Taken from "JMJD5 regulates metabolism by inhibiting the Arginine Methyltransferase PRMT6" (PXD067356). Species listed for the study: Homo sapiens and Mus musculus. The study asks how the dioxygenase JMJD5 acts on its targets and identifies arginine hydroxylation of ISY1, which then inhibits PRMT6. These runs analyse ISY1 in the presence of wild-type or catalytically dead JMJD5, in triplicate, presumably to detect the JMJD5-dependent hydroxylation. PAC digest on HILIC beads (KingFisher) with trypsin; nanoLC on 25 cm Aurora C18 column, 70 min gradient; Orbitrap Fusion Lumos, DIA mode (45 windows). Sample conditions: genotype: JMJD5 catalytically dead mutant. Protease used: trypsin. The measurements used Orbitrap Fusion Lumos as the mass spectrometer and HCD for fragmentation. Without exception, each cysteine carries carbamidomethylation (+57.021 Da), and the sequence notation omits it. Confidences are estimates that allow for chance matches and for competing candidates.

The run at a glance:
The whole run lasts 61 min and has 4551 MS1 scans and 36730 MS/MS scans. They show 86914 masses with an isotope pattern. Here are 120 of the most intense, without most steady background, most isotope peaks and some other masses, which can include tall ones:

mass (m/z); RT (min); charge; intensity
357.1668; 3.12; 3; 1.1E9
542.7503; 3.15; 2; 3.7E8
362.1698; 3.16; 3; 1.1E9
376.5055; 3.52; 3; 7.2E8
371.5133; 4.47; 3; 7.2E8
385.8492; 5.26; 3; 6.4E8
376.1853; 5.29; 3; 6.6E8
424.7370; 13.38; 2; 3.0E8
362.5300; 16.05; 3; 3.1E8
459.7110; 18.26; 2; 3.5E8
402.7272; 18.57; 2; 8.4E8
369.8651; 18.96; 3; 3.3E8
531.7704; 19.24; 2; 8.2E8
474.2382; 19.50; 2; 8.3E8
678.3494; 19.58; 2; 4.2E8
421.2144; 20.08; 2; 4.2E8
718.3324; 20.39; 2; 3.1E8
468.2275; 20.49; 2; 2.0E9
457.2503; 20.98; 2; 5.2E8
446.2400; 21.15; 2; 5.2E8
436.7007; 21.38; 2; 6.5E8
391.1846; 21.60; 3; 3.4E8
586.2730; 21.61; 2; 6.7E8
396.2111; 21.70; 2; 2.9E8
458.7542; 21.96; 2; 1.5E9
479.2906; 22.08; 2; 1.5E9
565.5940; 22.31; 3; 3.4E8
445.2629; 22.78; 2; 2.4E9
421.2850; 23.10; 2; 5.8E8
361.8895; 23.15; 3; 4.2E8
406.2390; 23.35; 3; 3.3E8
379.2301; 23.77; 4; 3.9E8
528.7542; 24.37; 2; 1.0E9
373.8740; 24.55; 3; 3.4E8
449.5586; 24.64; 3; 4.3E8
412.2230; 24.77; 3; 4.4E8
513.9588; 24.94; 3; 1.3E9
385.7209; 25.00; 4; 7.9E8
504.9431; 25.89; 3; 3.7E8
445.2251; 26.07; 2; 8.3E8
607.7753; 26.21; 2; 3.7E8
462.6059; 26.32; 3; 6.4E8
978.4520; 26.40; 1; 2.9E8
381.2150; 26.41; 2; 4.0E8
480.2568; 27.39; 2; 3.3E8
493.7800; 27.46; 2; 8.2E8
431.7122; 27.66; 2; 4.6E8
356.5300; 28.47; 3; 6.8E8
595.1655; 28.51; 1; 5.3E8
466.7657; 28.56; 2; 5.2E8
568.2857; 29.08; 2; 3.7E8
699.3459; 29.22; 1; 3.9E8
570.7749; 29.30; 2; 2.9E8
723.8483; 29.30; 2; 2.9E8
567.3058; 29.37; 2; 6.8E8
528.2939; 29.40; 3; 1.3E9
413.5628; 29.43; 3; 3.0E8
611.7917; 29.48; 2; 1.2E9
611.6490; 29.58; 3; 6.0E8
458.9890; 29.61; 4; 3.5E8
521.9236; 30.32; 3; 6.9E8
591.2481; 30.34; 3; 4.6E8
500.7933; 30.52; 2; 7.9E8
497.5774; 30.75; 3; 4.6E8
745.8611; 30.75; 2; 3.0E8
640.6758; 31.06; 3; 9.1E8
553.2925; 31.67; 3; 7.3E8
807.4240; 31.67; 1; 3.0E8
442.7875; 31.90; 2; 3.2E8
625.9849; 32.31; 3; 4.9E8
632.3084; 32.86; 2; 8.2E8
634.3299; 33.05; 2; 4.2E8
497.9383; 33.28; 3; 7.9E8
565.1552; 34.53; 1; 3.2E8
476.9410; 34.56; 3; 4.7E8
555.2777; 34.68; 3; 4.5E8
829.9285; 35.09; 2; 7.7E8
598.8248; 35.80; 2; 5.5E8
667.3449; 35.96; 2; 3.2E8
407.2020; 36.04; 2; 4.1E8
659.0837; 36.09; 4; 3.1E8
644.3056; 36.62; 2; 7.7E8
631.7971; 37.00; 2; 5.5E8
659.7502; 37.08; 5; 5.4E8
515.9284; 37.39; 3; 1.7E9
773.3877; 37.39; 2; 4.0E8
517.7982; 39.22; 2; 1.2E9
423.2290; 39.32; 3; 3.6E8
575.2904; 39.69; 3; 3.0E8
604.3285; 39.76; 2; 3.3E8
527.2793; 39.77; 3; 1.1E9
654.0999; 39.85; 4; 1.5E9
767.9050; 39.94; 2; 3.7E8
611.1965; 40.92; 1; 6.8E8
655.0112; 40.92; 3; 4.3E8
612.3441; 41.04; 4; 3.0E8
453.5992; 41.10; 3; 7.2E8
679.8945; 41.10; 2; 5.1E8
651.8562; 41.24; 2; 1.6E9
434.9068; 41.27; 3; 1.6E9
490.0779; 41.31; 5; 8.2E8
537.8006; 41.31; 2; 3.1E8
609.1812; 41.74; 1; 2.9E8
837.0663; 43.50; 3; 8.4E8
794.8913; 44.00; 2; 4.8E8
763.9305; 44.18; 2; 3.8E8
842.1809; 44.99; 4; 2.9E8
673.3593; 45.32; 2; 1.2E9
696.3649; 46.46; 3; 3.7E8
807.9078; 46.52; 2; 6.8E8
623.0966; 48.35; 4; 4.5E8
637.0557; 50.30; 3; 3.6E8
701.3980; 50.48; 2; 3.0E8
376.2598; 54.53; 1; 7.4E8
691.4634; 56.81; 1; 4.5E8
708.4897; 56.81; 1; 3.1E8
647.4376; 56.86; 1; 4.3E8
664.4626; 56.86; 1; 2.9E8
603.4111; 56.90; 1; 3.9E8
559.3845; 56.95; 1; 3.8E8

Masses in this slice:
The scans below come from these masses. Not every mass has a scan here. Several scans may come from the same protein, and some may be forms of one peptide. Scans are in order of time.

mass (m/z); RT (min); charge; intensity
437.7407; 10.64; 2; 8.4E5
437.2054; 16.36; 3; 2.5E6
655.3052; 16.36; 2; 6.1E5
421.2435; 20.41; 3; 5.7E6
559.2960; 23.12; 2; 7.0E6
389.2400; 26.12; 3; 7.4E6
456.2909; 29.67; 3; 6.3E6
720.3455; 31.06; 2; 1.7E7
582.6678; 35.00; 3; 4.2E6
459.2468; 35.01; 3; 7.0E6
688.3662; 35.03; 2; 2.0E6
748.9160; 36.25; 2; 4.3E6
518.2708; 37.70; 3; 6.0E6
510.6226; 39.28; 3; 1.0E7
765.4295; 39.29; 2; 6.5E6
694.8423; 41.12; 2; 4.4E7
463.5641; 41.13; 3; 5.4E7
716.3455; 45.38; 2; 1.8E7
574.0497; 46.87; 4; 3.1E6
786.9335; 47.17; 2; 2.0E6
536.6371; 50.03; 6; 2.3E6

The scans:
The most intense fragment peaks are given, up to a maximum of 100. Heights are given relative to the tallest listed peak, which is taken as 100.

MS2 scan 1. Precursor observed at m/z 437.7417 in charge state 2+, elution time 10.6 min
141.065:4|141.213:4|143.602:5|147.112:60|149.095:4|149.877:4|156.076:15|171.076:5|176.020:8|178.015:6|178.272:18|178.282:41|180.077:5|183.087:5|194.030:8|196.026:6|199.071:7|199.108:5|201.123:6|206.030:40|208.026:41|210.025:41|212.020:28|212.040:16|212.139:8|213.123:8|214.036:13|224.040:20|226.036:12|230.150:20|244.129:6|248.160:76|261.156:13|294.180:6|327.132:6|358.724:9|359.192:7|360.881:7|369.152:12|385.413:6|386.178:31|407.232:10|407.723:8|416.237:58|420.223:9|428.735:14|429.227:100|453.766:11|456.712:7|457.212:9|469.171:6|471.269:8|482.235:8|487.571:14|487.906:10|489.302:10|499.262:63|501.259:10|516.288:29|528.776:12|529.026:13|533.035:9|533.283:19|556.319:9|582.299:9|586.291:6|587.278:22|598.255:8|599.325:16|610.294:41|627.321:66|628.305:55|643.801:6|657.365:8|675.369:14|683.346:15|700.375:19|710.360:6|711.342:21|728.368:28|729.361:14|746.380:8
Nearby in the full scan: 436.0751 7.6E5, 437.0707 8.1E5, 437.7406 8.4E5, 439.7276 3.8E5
Peptide call: (carb)-RGELQTK
How sure: strong
Lower-ranked matches: none found
Annotated peaks:
m/z 147.11: y1 +K
m/z 248.16: y2 +T
m/z 489.30: y4 +LQ
m/z 675.37: y6 +GE
m/z 386.18: b3 +(carb)-RGE
m/z 499.26: b4 +L
m/z 627.32: b5 +Q
m/z 728.37: b6 +T
m/z 230.15: y2-H2O
m/z 359.19: y3-NH3
m/z 369.15: b3-NH3
m/z 482.24: b4-NH3
m/z 610.29: b5-NH3
m/z 710.36: b6-H2O
m/z 711.34: b6-NH3
m/z 471.27: a4
m/z 599.33: a5
m/z 700.38: a6
m/z 428.74: precursor-H2O++
m/z 429.23: precursor-NH3++

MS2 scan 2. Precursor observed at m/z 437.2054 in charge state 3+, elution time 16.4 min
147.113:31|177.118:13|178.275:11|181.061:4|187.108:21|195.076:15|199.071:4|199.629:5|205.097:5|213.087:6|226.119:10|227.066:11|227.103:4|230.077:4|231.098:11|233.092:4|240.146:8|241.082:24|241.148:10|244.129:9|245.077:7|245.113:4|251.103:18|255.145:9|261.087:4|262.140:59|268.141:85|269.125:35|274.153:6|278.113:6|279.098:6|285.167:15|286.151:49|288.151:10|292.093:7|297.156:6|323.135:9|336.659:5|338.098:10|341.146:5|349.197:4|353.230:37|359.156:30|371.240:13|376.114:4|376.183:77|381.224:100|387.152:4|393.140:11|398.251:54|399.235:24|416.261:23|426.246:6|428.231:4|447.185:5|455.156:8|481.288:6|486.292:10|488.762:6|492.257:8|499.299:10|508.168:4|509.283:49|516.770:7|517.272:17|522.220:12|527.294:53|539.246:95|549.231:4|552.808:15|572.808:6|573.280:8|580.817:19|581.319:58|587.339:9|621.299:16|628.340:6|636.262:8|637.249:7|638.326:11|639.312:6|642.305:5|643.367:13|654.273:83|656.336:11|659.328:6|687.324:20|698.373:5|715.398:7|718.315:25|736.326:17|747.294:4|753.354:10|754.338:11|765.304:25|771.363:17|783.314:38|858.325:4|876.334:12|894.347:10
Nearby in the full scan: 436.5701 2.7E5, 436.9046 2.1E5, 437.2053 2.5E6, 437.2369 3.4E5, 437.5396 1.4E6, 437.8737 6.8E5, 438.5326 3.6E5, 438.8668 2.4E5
Peptide call: ERIQEDYNDK
How sure: very strong
Lower-ranked matches: none found
Annotated peaks:
m/z 147.11: y1 +K
m/z 262.14: y2 +D
m/z 376.18: y3 +N
m/z 539.25: y4 +Y
m/z 654.27: y5 +D
m/z 783.31: y6 +E
m/z 286.15: b2 +ER
m/z 399.24: b3 +I
m/z 527.29: b4 +Q
m/z 656.34: b5 +E
m/z 771.36: b6 +D
m/z 244.13: y2-H2O
m/z 245.11: y2-NH3
m/z 359.16: y3-NH3
m/z 522.22: y4-NH3
m/z 636.26: y5-H2O
m/z 637.25: y5-NH3
m/z 765.30: y6-H2O
m/z 894.35: y7-NH3
m/z 447.19: y7-H2O++
m/z 268.14: b2-H2O
m/z 269.13: b2-NH3
m/z 381.22: b3-H2O
m/z 509.28: b4-H2O
m/z 255.15: b4-H2O++
m/z 638.33: b5-H2O
m/z 639.31: b5-NH3
m/z 753.35: b6-H2O
m/z 754.34: b6-NH3
m/z 371.24: a3
m/z 499.30: a4
m/z 628.34: a5
m/z 227.07: int ED-H2O
m/z 230.08: int ND
m/z 245.08: int ED
m/z 251.10: int DY-CO
m/z 278.11: int YN
m/z 279.10: int DY
m/z 393.14: int DYN
m/z 398.25: int RIQ
m/z 508.17: int DYND

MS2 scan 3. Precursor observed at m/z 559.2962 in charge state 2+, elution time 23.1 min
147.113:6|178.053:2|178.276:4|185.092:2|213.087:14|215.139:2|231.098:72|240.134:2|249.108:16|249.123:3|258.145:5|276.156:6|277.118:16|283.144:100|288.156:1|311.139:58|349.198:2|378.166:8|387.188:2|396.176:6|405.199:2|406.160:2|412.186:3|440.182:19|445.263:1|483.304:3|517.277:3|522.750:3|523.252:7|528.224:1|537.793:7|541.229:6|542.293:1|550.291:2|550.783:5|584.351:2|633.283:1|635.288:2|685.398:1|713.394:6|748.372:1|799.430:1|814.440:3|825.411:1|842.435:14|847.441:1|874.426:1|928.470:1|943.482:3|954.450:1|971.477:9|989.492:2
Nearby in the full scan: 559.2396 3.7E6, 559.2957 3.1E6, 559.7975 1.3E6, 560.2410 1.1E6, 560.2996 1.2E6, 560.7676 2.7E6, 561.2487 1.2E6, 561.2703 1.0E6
Peptide call: (carb)-ARVITEEEK
How sure: moderate
Lower-ranked matches: none found
Annotated peaks:
m/z 147.11: y1 +K
m/z 276.16: y2 +E
m/z 405.20: y3 +E
m/z 635.29: y5 +TE
m/z 748.37: y6 +I
m/z 847.44: y7 +V
m/z 483.30: b4
m/z 584.35: b5 +T
m/z 713.39: b6 +E
m/z 842.44: b7 +E
m/z 971.48: b8 +E
m/z 258.15: y2-H2O
m/z 387.19: y3-H2O
m/z 825.41: b7-NH3
m/z 954.45: b8-NH3
m/z 685.40: a6
m/z 814.44: a7
m/z 943.48: a8
m/z 550.29: precursor-H2O++
m/z 550.78: precursor-NH3++

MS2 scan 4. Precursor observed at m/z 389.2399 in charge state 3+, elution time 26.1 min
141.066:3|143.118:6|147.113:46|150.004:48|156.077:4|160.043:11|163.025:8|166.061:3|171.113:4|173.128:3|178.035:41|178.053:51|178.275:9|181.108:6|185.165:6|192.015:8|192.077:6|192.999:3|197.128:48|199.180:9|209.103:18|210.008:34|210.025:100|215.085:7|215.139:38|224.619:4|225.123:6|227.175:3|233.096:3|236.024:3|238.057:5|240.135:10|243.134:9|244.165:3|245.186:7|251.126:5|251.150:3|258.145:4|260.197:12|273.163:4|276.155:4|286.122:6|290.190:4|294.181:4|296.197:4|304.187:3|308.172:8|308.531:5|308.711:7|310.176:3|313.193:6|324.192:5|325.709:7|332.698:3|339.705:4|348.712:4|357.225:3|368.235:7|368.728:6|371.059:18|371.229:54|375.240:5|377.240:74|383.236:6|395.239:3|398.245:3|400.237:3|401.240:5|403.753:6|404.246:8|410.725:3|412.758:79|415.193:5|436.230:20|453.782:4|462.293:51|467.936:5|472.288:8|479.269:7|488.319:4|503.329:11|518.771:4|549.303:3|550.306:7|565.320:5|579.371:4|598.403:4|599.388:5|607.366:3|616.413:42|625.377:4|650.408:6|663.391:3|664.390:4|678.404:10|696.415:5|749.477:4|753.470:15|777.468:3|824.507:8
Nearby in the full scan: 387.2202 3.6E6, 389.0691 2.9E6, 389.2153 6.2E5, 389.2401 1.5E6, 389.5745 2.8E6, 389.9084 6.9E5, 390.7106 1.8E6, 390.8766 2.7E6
Peptide call: ELVAHLRSIK
How sure: very strong
Lower-ranked matches: none found
Annotated peaks:
m/z 147.11: y1 +K
m/z 260.20: y2 +I
m/z 503.33: y4 +RS
m/z 616.41: y5 +L
m/z 308.71: y5++
m/z 753.47: y6 +H
m/z 377.24: y6++
m/z 824.51: y7 +A
m/z 412.76: y7++
m/z 462.29: y8++ +V
m/z 308.53: y8+++
m/z 243.13: b2 +EL
m/z 598.40: y5-H2O
m/z 599.39: y5-NH3
m/z 368.24: y6-H2O++
m/z 368.73: y6-NH3++
m/z 403.75: y7-H2O++
m/z 404.25: y7-NH3++
m/z 453.78: y8-NH3++
m/z 225.12: b2-H2O
m/z 324.19: b3-H2O
m/z 401.24: b7-H2O++
m/z 215.14: a2
m/z 383.24: precursor-H2O+++
m/z 308.17: int VAH
m/z 357.23: int LRS

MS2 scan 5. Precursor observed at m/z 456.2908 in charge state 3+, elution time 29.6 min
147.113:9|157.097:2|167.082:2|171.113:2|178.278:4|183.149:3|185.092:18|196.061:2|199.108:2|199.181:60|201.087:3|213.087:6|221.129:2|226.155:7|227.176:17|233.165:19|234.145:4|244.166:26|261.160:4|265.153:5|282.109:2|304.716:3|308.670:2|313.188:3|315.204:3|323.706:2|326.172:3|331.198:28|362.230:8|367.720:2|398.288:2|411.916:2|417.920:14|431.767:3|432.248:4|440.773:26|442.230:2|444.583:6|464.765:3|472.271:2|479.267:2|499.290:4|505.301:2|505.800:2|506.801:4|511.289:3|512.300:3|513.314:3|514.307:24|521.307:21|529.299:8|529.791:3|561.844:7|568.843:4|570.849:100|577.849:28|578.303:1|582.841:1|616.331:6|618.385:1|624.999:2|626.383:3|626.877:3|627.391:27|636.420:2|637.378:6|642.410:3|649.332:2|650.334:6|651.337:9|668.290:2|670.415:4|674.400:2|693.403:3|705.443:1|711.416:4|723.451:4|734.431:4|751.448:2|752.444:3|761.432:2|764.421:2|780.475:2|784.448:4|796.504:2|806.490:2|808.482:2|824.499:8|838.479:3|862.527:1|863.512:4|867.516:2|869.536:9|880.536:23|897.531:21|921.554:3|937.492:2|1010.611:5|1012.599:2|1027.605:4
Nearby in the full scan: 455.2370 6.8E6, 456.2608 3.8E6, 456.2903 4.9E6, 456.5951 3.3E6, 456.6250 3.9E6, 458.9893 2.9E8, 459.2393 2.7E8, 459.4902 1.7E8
Peptide call: LILFPRKPSAPK
How sure: strong
Lower-ranked matches: none found
Annotated peaks:
m/z 147.11: y1 +K
m/z 244.17: y2 +P
m/z 315.20: y3 +A
m/z 499.29: y5 +PS
m/z 880.54: y8 +PRK
m/z 440.77: y8++
m/z 1027.61: y9 +F
m/z 514.31: y9++
m/z 570.85: y10++ +L
m/z 227.18: b2 +LI
m/z 226.16: y2-H2O
m/z 862.53: y8-H2O
m/z 863.51: y8-NH3
m/z 431.77: y8-H2O++
m/z 505.30: y9-H2O++
m/z 561.84: y10-H2O++
m/z 618.39: y11-H2O++
m/z 723.45: b6-NH3
m/z 362.23: b6-NH3++
m/z 199.18: a2
m/z 157.10: int PS-CO
m/z 167.08: int PS-H2O
m/z 185.09: int PS
m/z 233.17: int LF-CO
m/z 261.16: int LF
m/z 313.19: int KPS
m/z 637.38: int PRKPSA
m/z 505.80: y9-H2O++ M+1

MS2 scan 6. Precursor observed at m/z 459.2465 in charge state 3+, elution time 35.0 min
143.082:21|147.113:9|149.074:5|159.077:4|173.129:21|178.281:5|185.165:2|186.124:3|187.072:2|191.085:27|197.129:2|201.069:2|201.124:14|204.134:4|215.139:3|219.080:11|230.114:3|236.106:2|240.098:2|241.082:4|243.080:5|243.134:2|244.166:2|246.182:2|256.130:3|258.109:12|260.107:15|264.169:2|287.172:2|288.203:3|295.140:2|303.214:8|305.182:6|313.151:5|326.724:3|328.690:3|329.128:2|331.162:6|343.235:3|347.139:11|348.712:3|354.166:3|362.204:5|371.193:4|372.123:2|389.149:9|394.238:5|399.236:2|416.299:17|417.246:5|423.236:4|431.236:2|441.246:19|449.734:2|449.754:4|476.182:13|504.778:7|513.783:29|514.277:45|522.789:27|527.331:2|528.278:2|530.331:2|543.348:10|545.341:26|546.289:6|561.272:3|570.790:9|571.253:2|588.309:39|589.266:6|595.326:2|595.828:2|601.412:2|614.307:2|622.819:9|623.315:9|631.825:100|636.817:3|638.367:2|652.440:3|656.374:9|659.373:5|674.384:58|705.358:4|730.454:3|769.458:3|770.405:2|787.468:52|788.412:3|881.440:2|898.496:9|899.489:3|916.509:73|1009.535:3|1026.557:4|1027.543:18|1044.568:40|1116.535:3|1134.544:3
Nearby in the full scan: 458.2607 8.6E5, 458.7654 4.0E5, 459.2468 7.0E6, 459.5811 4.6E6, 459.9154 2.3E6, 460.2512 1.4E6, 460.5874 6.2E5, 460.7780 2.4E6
Peptide call: ISMQELEELRK
How sure: very strong
Lower-ranked matches: none found
Annotated peaks:
m/z 147.11: y1 +K
m/z 303.21: y2 +R
m/z 416.30: y3 +L
m/z 545.34: y4 +E
m/z 674.38: y5 +E
m/z 787.47: y6 +L
m/z 394.24: y6++
m/z 916.51: y7 +E
m/z 1044.57: y8 +Q
m/z 522.79: y8++
m/z 588.31: y9++ +M
m/z 631.83: y10++ +S
m/z 201.12: b2 +IS
m/z 589.27: b5 +MQE
m/z 527.33: y4-H2O
m/z 264.17: y4-H2O++
m/z 656.37: y5-H2O
m/z 328.69: y5-H2O++
m/z 769.46: y6-H2O
m/z 898.50: y7-H2O
m/z 899.49: y7-NH3
m/z 449.75: y7-H2O++
m/z 1026.56: y8-H2O
m/z 1027.54: y8-NH3
m/z 513.78: y8-H2O++
m/z 514.28: y8-NH3++
m/z 622.82: y10-H2O++
m/z 623.32: y10-NH3++
m/z 571.25: b5-H2O
m/z 173.13: a2
m/z 561.27: a5
m/z 191.09: int SM-CO
m/z 201.07: int SM-H2O
m/z 215.14: int EL-CO
m/z 219.08: int SM
m/z 230.11: int QE-CO
m/z 240.10: int QE-H2O
m/z 243.13: int EL
m/z 258.11: int QE
m/z 260.11: int MQ
m/z 329.13: int SMQ-H2O
m/z 347.14: int SMQ
m/z 371.19: int QEL
m/z 389.15: int MQE
m/z 399.24: int ELR
m/z 476.18: int SMQE
m/z 528.28: int EELR

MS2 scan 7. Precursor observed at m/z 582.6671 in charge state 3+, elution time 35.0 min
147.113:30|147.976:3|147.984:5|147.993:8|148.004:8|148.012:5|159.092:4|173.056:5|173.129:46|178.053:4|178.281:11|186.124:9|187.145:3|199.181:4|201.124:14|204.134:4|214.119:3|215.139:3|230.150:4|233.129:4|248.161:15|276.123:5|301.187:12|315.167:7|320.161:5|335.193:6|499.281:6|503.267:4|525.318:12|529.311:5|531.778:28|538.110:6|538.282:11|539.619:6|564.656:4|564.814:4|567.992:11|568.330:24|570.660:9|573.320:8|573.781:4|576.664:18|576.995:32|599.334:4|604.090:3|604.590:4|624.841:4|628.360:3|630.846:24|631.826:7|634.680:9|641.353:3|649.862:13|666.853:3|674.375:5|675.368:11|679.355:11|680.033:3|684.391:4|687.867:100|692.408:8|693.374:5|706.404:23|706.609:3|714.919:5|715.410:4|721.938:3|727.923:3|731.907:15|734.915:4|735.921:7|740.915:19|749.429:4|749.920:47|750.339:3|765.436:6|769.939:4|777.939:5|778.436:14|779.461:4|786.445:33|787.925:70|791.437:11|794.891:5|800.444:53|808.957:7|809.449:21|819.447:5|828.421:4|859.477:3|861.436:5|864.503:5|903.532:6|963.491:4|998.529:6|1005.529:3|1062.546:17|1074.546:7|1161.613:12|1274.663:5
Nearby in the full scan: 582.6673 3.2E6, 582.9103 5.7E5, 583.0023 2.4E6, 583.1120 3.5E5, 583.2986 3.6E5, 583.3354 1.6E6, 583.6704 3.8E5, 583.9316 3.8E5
Peptide call: (carb)-ENVRTVVRTVTLSTK
How sure: moderate
Lower-ranked matches: none found
Annotated peaks:
m/z 147.11: y1 +K
m/z 248.16: y2 +T
m/z 335.19: y3 +S
m/z 525.32: y14+++
m/z 173.06: b1 +(carb)-E
m/z 499.28: b8++
m/z 599.33: b10++ +TV
m/z 649.86: b11++ +T
m/z 706.40: b12++ +L
m/z 749.92: b13++ +S
m/z 800.44: b14++ +T
m/z 230.15: y2-H2O
m/z 159.09: y3-H2O++
m/z 721.94: y13-NH3++
m/z 641.35: b11-NH3++
m/z 740.92: b13-H2O++
m/z 791.44: b14-H2O++
m/z 576.66: precursor-H2O+++
m/z 577.00: precursor-NH3+++

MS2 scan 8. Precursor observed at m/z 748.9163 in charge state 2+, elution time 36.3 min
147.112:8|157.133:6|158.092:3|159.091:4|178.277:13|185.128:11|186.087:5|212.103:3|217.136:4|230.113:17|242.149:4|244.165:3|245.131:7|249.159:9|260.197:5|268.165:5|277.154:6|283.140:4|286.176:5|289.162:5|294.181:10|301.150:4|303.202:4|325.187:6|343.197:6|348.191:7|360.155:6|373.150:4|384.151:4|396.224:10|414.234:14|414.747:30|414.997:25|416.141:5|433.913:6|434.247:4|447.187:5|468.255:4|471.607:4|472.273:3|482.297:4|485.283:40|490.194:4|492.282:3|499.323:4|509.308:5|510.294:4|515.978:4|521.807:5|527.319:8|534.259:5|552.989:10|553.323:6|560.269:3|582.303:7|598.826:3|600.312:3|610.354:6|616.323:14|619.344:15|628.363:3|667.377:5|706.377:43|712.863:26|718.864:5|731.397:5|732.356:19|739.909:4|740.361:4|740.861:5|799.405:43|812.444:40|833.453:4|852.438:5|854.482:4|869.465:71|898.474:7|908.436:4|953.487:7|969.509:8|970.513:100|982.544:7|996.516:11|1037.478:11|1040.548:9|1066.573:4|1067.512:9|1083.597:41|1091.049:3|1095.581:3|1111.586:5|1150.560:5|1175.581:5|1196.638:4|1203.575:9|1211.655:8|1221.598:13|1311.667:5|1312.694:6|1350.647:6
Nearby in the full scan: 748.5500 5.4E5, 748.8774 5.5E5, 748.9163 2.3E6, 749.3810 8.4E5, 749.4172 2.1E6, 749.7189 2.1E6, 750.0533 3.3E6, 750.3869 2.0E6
Peptide call: LATQLTGPVMPVRN
How sure: very strong
Lower-ranked matches: none found
Annotated peaks:
m/z 289.16: y2 +RN
m/z 485.28: y4 +PV
m/z 616.32: y5 +M
m/z 812.44: y7 +PV
m/z 869.47: y8 +G
m/z 970.51: y9 +T
m/z 1083.60: y10 +L
m/z 1211.66: y11 +Q
m/z 1312.69: y12 +T
m/z 185.13: b2 +LA
m/z 286.18: b3 +T
m/z 414.23: b4 +Q
m/z 527.32: b5 +L
m/z 628.36: b6 +T
m/z 468.26: y4-NH3
m/z 852.44: y8-NH3
m/z 953.49: y9-NH3
m/z 1066.57: y10-NH3
m/z 268.17: b3-H2O
m/z 396.22: b4-H2O
m/z 509.31: b5-H2O
m/z 510.29: b5-NH3
m/z 610.35: b6-H2O
m/z 667.38: b7-H2O
m/z 157.13: a2
m/z 499.32: a5
m/z 739.91: precursor-H2O++
m/z 212.10: int TQ-H2O
m/z 230.11: int TQ
m/z 242.15: int QL
m/z 283.14: int ATQ-H2O
m/z 301.15: int ATQ
m/z 325.19: int TQL-H2O
m/z 343.20: int TQL

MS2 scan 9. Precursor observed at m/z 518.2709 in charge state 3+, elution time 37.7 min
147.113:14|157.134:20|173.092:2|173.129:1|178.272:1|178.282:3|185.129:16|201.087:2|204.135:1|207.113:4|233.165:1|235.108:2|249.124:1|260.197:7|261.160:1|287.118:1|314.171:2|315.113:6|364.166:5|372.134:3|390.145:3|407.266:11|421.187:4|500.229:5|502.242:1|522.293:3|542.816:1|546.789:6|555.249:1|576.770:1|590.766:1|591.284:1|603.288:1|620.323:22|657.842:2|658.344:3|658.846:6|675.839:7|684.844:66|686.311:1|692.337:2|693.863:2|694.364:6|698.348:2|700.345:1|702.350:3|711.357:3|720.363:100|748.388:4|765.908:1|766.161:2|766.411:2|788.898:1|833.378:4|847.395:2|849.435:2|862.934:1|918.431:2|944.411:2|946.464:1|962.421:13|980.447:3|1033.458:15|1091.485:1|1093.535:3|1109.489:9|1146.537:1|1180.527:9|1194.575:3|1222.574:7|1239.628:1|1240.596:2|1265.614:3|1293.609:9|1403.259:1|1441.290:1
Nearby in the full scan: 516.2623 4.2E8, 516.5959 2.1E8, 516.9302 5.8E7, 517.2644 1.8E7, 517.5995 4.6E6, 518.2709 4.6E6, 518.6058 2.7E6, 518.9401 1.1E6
Peptide call: IAEFSRTPEDFLK
How sure: very strong
Lower-ranked matches: none found
Annotated peaks:
m/z 147.11: y1 +K
m/z 260.20: y2 +L
m/z 407.27: y3 +F
m/z 204.14: y3++
m/z 522.29: y4 +D
m/z 748.39: y6 +PE
m/z 849.44: y7 +T
m/z 546.79: y9++ +SR
m/z 1239.63: y10 +F
m/z 620.32: y10++
m/z 684.84: y11++ +E
m/z 720.36: y12++ +A
m/z 185.13: b2 +IA
m/z 314.17: b3 +E
m/z 1146.54: b10
m/z 1293.61: b11 +F
m/z 675.84: y11-H2O++
m/z 711.36: y12-H2O++
m/z 157.13: a2
m/z 1265.61: a11
m/z 173.09: int AE-CO
m/z 201.09: int AE
m/z 207.11: int FS-CO
m/z 233.17: int FL-CO
m/z 235.11: int FS
m/z 261.16: int FL

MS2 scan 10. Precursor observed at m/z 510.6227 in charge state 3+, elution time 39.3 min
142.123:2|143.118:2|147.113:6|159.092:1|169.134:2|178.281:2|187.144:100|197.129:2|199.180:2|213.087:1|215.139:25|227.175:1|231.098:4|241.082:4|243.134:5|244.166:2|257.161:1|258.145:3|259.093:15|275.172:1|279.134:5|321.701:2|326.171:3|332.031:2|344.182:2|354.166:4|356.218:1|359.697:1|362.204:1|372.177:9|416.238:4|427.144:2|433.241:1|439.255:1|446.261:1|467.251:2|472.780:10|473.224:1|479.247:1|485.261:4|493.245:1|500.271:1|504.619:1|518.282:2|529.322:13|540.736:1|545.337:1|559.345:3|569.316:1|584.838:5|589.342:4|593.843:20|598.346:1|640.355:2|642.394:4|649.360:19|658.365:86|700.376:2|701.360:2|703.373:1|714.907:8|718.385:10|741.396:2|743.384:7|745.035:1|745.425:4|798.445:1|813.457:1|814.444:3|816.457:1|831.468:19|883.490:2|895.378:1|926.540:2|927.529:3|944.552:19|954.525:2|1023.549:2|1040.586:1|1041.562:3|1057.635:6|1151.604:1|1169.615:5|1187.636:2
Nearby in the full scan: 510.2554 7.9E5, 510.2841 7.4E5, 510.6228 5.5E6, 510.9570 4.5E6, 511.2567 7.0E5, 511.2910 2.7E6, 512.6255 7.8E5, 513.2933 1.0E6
Peptide call: TLEEILLERASQK
How sure: very strong
Lower-ranked matches: none found
Annotated peaks:
m/z 147.11: y1 +K
m/z 275.17: y2 +Q
m/z 362.20: y3 +S
m/z 433.24: y4 +A
m/z 589.34: y5 +R
m/z 718.39: y6 +E
m/z 359.70: y6++
m/z 831.47: y7 +L
m/z 416.24: y7++
m/z 944.55: y8 +L
m/z 472.78: y8++
m/z 1057.64: y9 +I
m/z 529.32: y9++
m/z 593.84: y10++ +E
m/z 658.37: y11++ +E
m/z 714.91: y12++ +L
m/z 215.14: b2 +TL
m/z 344.18: b3 +E
m/z 473.22: b4 +E
m/z 584.84: b10++
m/z 257.16: y2-H2O
m/z 258.15: y2-NH3
m/z 700.38: y6-H2O
m/z 701.36: y6-NH3
m/z 813.46: y7-H2O
m/z 814.44: y7-NH3
m/z 926.54: y8-H2O
m/z 927.53: y8-NH3
m/z 649.36: y11-H2O++
m/z 197.13: b2-H2O
m/z 326.17: b3-H2O
m/z 187.14: a2
m/z 504.62: precursor-H2O+++
m/z 199.18: int IL-CO
m/z 227.18: int IL
m/z 231.10: int EE-CO
m/z 241.08: int EE-H2O
m/z 243.13: int LE
m/z 259.09: int EE
m/z 354.17: int LEE-H2O
m/z 356.22: int EIL
m/z 372.18: int LEE
m/z 485.26: int LEEI

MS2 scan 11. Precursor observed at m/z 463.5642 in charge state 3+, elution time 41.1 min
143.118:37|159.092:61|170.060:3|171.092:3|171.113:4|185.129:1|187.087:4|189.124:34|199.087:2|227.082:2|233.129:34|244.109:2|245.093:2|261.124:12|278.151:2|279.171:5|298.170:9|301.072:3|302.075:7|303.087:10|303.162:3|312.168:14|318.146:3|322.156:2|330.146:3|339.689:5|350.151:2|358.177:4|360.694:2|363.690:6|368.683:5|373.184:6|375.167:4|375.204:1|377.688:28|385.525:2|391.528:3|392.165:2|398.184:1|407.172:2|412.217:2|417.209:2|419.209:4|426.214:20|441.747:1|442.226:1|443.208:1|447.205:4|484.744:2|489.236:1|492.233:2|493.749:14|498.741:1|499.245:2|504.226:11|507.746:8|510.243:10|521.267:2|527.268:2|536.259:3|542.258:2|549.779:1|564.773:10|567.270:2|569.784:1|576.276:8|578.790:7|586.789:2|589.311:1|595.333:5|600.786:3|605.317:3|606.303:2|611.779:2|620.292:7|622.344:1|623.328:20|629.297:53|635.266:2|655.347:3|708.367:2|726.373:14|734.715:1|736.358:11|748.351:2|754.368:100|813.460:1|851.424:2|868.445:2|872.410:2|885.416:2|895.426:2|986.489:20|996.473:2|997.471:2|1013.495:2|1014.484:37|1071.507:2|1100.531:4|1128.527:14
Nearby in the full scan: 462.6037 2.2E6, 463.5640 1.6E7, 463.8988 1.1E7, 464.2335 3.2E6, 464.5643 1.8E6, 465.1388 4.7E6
Peptide call: ESRHLMPYWGI
How sure: very strong
Lower-ranked matches: none found
Annotated peaks:
m/z 189.12: y2 +GI
m/z 375.20: y3 +W
m/z 373.18: b3 +ESR
m/z 510.24: b4 +H
m/z 623.33: b5 +L
m/z 312.17: b5++
m/z 754.37: b6 +M
m/z 377.69: b6++
m/z 851.42: b7 +P
m/z 426.21: b7++
m/z 1014.48: b8 +Y
m/z 507.75: b8++
m/z 600.79: b9++ +W
m/z 629.30: b10++ +G
m/z 171.11: y2-H2O
m/z 492.23: b4-H2O
m/z 605.32: b5-H2O
m/z 606.30: b5-NH3
m/z 303.16: b5-H2O++
m/z 736.36: b6-H2O
m/z 368.68: b6-H2O++
m/z 417.21: b7-H2O++
m/z 996.47: b8-H2O
m/z 498.74: b8-H2O++
m/z 620.29: b10-H2O++
m/z 595.33: a5
m/z 726.37: a6
m/z 986.49: a8
m/z 233.13: int PY-CO
m/z 244.11: int WG
m/z 261.12: int PY
m/z 322.16: int YW-CO
m/z 350.15: int YW
m/z 392.17: int MPY
m/z 407.17: int YWG
m/z 447.21: int PYW
m/z 504.23: int PYWG
m/z 159.09: immonium W
m/z 499.25: b8-H2O++ M+1

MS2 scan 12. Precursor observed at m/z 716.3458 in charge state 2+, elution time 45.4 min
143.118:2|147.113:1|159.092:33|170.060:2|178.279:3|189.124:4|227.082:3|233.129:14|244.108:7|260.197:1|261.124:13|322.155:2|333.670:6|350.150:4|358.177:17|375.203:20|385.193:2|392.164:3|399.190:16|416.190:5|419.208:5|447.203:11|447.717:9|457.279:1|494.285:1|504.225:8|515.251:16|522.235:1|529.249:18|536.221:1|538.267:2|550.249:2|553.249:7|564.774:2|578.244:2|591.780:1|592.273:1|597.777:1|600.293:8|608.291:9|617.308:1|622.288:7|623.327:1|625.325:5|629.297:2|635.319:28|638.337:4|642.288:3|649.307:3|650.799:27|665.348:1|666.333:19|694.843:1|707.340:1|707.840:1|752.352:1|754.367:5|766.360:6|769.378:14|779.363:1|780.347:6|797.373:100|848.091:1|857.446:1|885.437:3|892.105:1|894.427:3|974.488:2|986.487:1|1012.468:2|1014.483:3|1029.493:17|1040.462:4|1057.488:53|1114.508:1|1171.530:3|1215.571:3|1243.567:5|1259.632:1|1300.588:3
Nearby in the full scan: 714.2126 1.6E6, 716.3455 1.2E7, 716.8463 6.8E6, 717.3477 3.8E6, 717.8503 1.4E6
Against scan 11, the neutral mass is about 43.01 Da heavier. Recurring here: that scan's y2 and y3. Moved by the same mass, divided by the ion's charge: that scan's b3 to 416.19, b4 to 553.25, b5 to 666.33, b5++ to 333.67, b6 to 797.37.
Peptide call: (carb)-ESRHLMPYWGI
How sure: moderate
Lower-ranked matches: none found
Annotated peaks:
m/z 189.12: y2 +GI
m/z 375.20: y3 +W
m/z 538.27: y4 +Y
m/z 635.32: y5 +P
m/z 766.36: y6 +M
m/z 1259.63: y10
m/z 416.19: b3 +(carb)-ESR
m/z 553.25: b4 +H
m/z 666.33: b5 +L
m/z 333.67: b5++
m/z 797.37: b6 +M
m/z 399.19: b6++
m/z 894.43: b7 +P
m/z 447.72: b7++
m/z 1057.49: b8 +Y
m/z 529.25: b8++
m/z 1243.57: b9 +W
m/z 622.29: b9++
m/z 1300.59: b10 +G
m/z 650.80: b10++
m/z 536.22: b4-NH3
m/z 649.31: b5-NH3
m/z 779.36: b6-H2O
m/z 780.35: b6-NH3
m/z 1040.46: b8-NH3
m/z 642.29: b10-NH3++
m/z 638.34: a5
m/z 769.38: a6
m/z 1029.49: a8
m/z 1215.57: a9
m/z 707.34: precursor-H2O++
m/z 233.13: int PY-CO
m/z 244.11: int WG
m/z 261.12: int PY
m/z 322.16: int YW-CO
m/z 350.15: int YW
m/z 392.16: int MPY
m/z 447.20: int PYW
m/z 494.29: int SRHL
m/z 504.23: int PYWG
m/z 578.24: int MPYW
m/z 159.09: immonium W
m/z 707.84: precursor-H2O++ M+1

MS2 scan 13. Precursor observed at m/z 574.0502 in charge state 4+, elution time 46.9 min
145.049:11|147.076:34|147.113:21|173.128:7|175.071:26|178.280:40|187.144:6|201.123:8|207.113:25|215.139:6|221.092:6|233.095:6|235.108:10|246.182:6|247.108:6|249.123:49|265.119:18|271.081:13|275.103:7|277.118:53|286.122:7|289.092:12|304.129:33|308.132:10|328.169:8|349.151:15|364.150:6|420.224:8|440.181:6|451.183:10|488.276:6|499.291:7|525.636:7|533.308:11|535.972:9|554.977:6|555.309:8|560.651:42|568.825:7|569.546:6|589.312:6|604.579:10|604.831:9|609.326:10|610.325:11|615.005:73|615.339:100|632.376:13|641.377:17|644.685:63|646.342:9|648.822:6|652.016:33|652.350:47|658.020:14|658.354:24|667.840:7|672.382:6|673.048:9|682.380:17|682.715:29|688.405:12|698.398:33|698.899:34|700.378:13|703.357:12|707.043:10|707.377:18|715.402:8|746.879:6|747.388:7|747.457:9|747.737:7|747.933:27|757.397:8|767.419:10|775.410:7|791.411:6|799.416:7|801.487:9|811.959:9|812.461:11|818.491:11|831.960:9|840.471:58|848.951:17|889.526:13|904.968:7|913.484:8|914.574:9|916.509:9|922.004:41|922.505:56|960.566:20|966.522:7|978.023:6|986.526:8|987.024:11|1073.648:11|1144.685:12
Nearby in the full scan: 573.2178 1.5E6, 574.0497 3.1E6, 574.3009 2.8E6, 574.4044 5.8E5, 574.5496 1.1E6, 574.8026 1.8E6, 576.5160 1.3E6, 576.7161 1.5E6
Peptide call: SSFEYGQVNHALAAAMRTLVK
How sure: very strong
Lower-ranked matches: none found
Annotated peaks:
m/z 147.11: y1 +K
m/z 246.18: y2 +V
m/z 747.46: y6
m/z 818.49: y7 +A
m/z 889.53: y8 +A
m/z 960.57: y9 +A
m/z 1073.65: y10 +L
m/z 1144.69: y11 +A
m/z 641.38: y12++ +H
m/z 698.40: y13++ +N
m/z 747.93: y14++ +V
m/z 811.96: y15++ +Q
m/z 840.47: y16++ +G
m/z 560.65: y16+++
m/z 922.00: y17++ +Y
m/z 615.01: y17+++
m/z 986.53: y18++ +E
m/z 658.02: y18+++
m/z 707.04: y19+++ +F
m/z 175.07: b2 +SS
m/z 451.18: b4 +FE
m/z 632.38: y12-H2O++
m/z 831.96: y16-NH3++
m/z 913.48: y17-NH3++
m/z 304.13: b3-H2O
m/z 147.08: a2
m/z 569.55: precursor-H2O++++
m/z 349.15: int YGQ
m/z 364.15: int SFE
m/z 440.18: int FEY
m/z 615.34: y17+++ M+1
m/z 658.35: y18+++ M+1
m/z 698.90: y13++ M+1
m/z 707.38: y19+++ M+1
m/z 812.46: y15++ M+1
m/z 922.51: y17++ M+1
m/z 987.02: y18++ M+1

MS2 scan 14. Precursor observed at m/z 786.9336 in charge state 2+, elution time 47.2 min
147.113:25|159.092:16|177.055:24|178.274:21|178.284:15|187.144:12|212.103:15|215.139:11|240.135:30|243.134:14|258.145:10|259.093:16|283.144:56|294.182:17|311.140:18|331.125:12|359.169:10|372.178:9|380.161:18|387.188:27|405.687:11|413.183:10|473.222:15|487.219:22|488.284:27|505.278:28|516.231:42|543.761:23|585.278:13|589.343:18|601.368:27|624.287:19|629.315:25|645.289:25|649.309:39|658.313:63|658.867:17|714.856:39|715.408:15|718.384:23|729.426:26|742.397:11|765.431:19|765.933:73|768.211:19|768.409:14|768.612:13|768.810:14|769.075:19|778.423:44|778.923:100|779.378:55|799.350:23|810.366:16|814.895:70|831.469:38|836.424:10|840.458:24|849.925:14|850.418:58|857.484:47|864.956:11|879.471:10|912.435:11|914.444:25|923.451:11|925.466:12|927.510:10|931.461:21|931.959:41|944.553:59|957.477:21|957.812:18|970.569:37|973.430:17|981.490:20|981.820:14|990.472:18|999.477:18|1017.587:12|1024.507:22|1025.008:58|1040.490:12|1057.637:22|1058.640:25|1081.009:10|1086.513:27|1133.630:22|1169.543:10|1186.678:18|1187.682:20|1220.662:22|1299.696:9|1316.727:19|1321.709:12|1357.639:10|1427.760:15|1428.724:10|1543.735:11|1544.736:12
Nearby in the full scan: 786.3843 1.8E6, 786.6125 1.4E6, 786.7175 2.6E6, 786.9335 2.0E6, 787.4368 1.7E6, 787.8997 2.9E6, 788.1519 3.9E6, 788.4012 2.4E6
Compared with scan 10, this peptide measures about 43.01 Da heavier. Shared peaks include scan 10's y1, y5, y6, y7, y8 and y9. Moved by the same mass: scan 10's b2 to 258.15, b3 to 387.19, b4 to 516.23.
Peptide call: (carb)-TLEEILLERASQK
How sure: strong
Lower-ranked matches: none found
Annotated peaks:
m/z 147.11: y1 +K
m/z 589.34: y5
m/z 718.38: y6 +E
m/z 831.47: y7 +L
m/z 944.55: y8 +L
m/z 1057.64: y9 +I
m/z 1186.68: y10 +E
m/z 258.15: b2 +(carb)-TL
m/z 387.19: b3 +E
m/z 516.23: b4 +E
m/z 629.32: b5 +I
m/z 742.40: b6 +L
m/z 240.14: b2-H2O
m/z 778.42: precursor-NH3++
m/z 1058.64: y9 M+1
m/z 1187.68: y10 M+1

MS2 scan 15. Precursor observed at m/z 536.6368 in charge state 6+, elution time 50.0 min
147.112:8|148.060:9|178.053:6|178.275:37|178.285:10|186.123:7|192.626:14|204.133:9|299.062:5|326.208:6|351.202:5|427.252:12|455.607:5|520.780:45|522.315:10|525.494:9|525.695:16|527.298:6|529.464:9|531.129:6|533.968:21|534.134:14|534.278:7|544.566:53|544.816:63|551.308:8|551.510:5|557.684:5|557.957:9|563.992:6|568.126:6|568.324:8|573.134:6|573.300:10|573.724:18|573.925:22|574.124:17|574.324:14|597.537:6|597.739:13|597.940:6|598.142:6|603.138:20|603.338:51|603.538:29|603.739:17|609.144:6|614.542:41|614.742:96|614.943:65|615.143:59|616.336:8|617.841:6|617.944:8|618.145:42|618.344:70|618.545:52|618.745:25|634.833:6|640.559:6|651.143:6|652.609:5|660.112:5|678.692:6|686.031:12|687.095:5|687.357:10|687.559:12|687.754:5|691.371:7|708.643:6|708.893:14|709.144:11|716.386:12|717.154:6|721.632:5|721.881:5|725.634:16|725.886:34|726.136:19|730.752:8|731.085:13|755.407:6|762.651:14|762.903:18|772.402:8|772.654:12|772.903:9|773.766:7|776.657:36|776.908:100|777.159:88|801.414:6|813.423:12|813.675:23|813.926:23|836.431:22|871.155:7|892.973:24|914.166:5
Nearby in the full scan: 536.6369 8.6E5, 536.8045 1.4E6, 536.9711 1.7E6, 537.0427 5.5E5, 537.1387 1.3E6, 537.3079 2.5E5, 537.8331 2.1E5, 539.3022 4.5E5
Peptide call: ARRPVIRPNVGFWRQLIDYERQLFGK
How sure: moderate
Lower-ranked matches: none found
Annotated peaks:
m/z 147.11: y1 +K
m/z 204.13: y2 +G
m/z 351.20: y3 +F
m/z 520.78: y8++
m/z 634.83: y10++ +ID
m/z 691.37: y11++ +L
m/z 755.41: y12++ +Q
m/z 686.03: y16+++
m/z 192.63: b3++ +ARR
m/z 186.12: y2-H2O
m/z 522.32: b9-NH3++

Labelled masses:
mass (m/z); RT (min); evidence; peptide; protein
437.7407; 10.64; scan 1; (carb)-RGELQTK; ZC3H11A
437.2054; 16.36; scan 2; ERIQEDYNDK; TUBGCP2
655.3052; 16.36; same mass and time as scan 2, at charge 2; ERIQEDYNDK; TUBGCP2
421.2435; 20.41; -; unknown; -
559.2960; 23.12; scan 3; (carb)-ARVITEEEK (uncertain); RPL13, if the peptide is right
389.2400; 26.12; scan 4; ELVAHLRSIK; TUBGCP2
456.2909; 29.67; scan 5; LILFPRKPSAPK; RPL13
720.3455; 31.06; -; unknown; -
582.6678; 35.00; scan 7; (carb)-ENVRTVVRTVTLSTK (uncertain); ZC3H11A (or a close relative), if the peptide is right
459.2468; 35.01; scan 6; ISMQELEELRK; TUBGCP2
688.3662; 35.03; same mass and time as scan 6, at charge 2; ISMQELEELRK; TUBGCP2
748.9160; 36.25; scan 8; LATQLTGPVMPVRN; RPL13
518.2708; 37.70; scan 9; IAEFSRTPEDFLK; TUBGCP2
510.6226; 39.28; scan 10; TLEEILLERASQK; ZC3H11A
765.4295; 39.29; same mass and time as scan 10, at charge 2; TLEEILLERASQK; ZC3H11A
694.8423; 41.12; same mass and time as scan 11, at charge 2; ESRHLMPYWGI; DUSP14
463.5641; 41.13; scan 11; ESRHLMPYWGI; DUSP14
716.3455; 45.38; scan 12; (carb)-ESRHLMPYWGI (uncertain); DUSP14, if the peptide is right
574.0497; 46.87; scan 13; SSFEYGQVNHALAAAMRTLVK; TUBGCP2
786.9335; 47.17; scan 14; (carb)-TLEEILLERASQK; ZC3H11A
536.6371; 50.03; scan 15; ARRPVIRPNVGFWRQLIDYERQLFGK (uncertain); DUSP14, if the peptide is right

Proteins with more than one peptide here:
- Scans 1, 10 and 14: 2 peptides of Zinc finger CCCH domain-containing protein 11A (ZC3H11A, O75152). These scans cover residues 360-379 of its 810 residues. Scan 7 may belong here too.
- Scans 2, 4, 6, 9 and 13: 5 peptides of Gamma-tubulin complex component 2 (TUBGCP2, Q9BSJ2). These scans cover residues 53-65, 129-139, 281-301, 417-426 and 508-517 of its 902 residues.
- Scans 5 and 8: 2 peptides of Large ribosomal subunit protein eL13 (RPL13, P26373). These scans cover residues 124-135 and 146-159 of its 211 residues. Scan 3 may belong here too.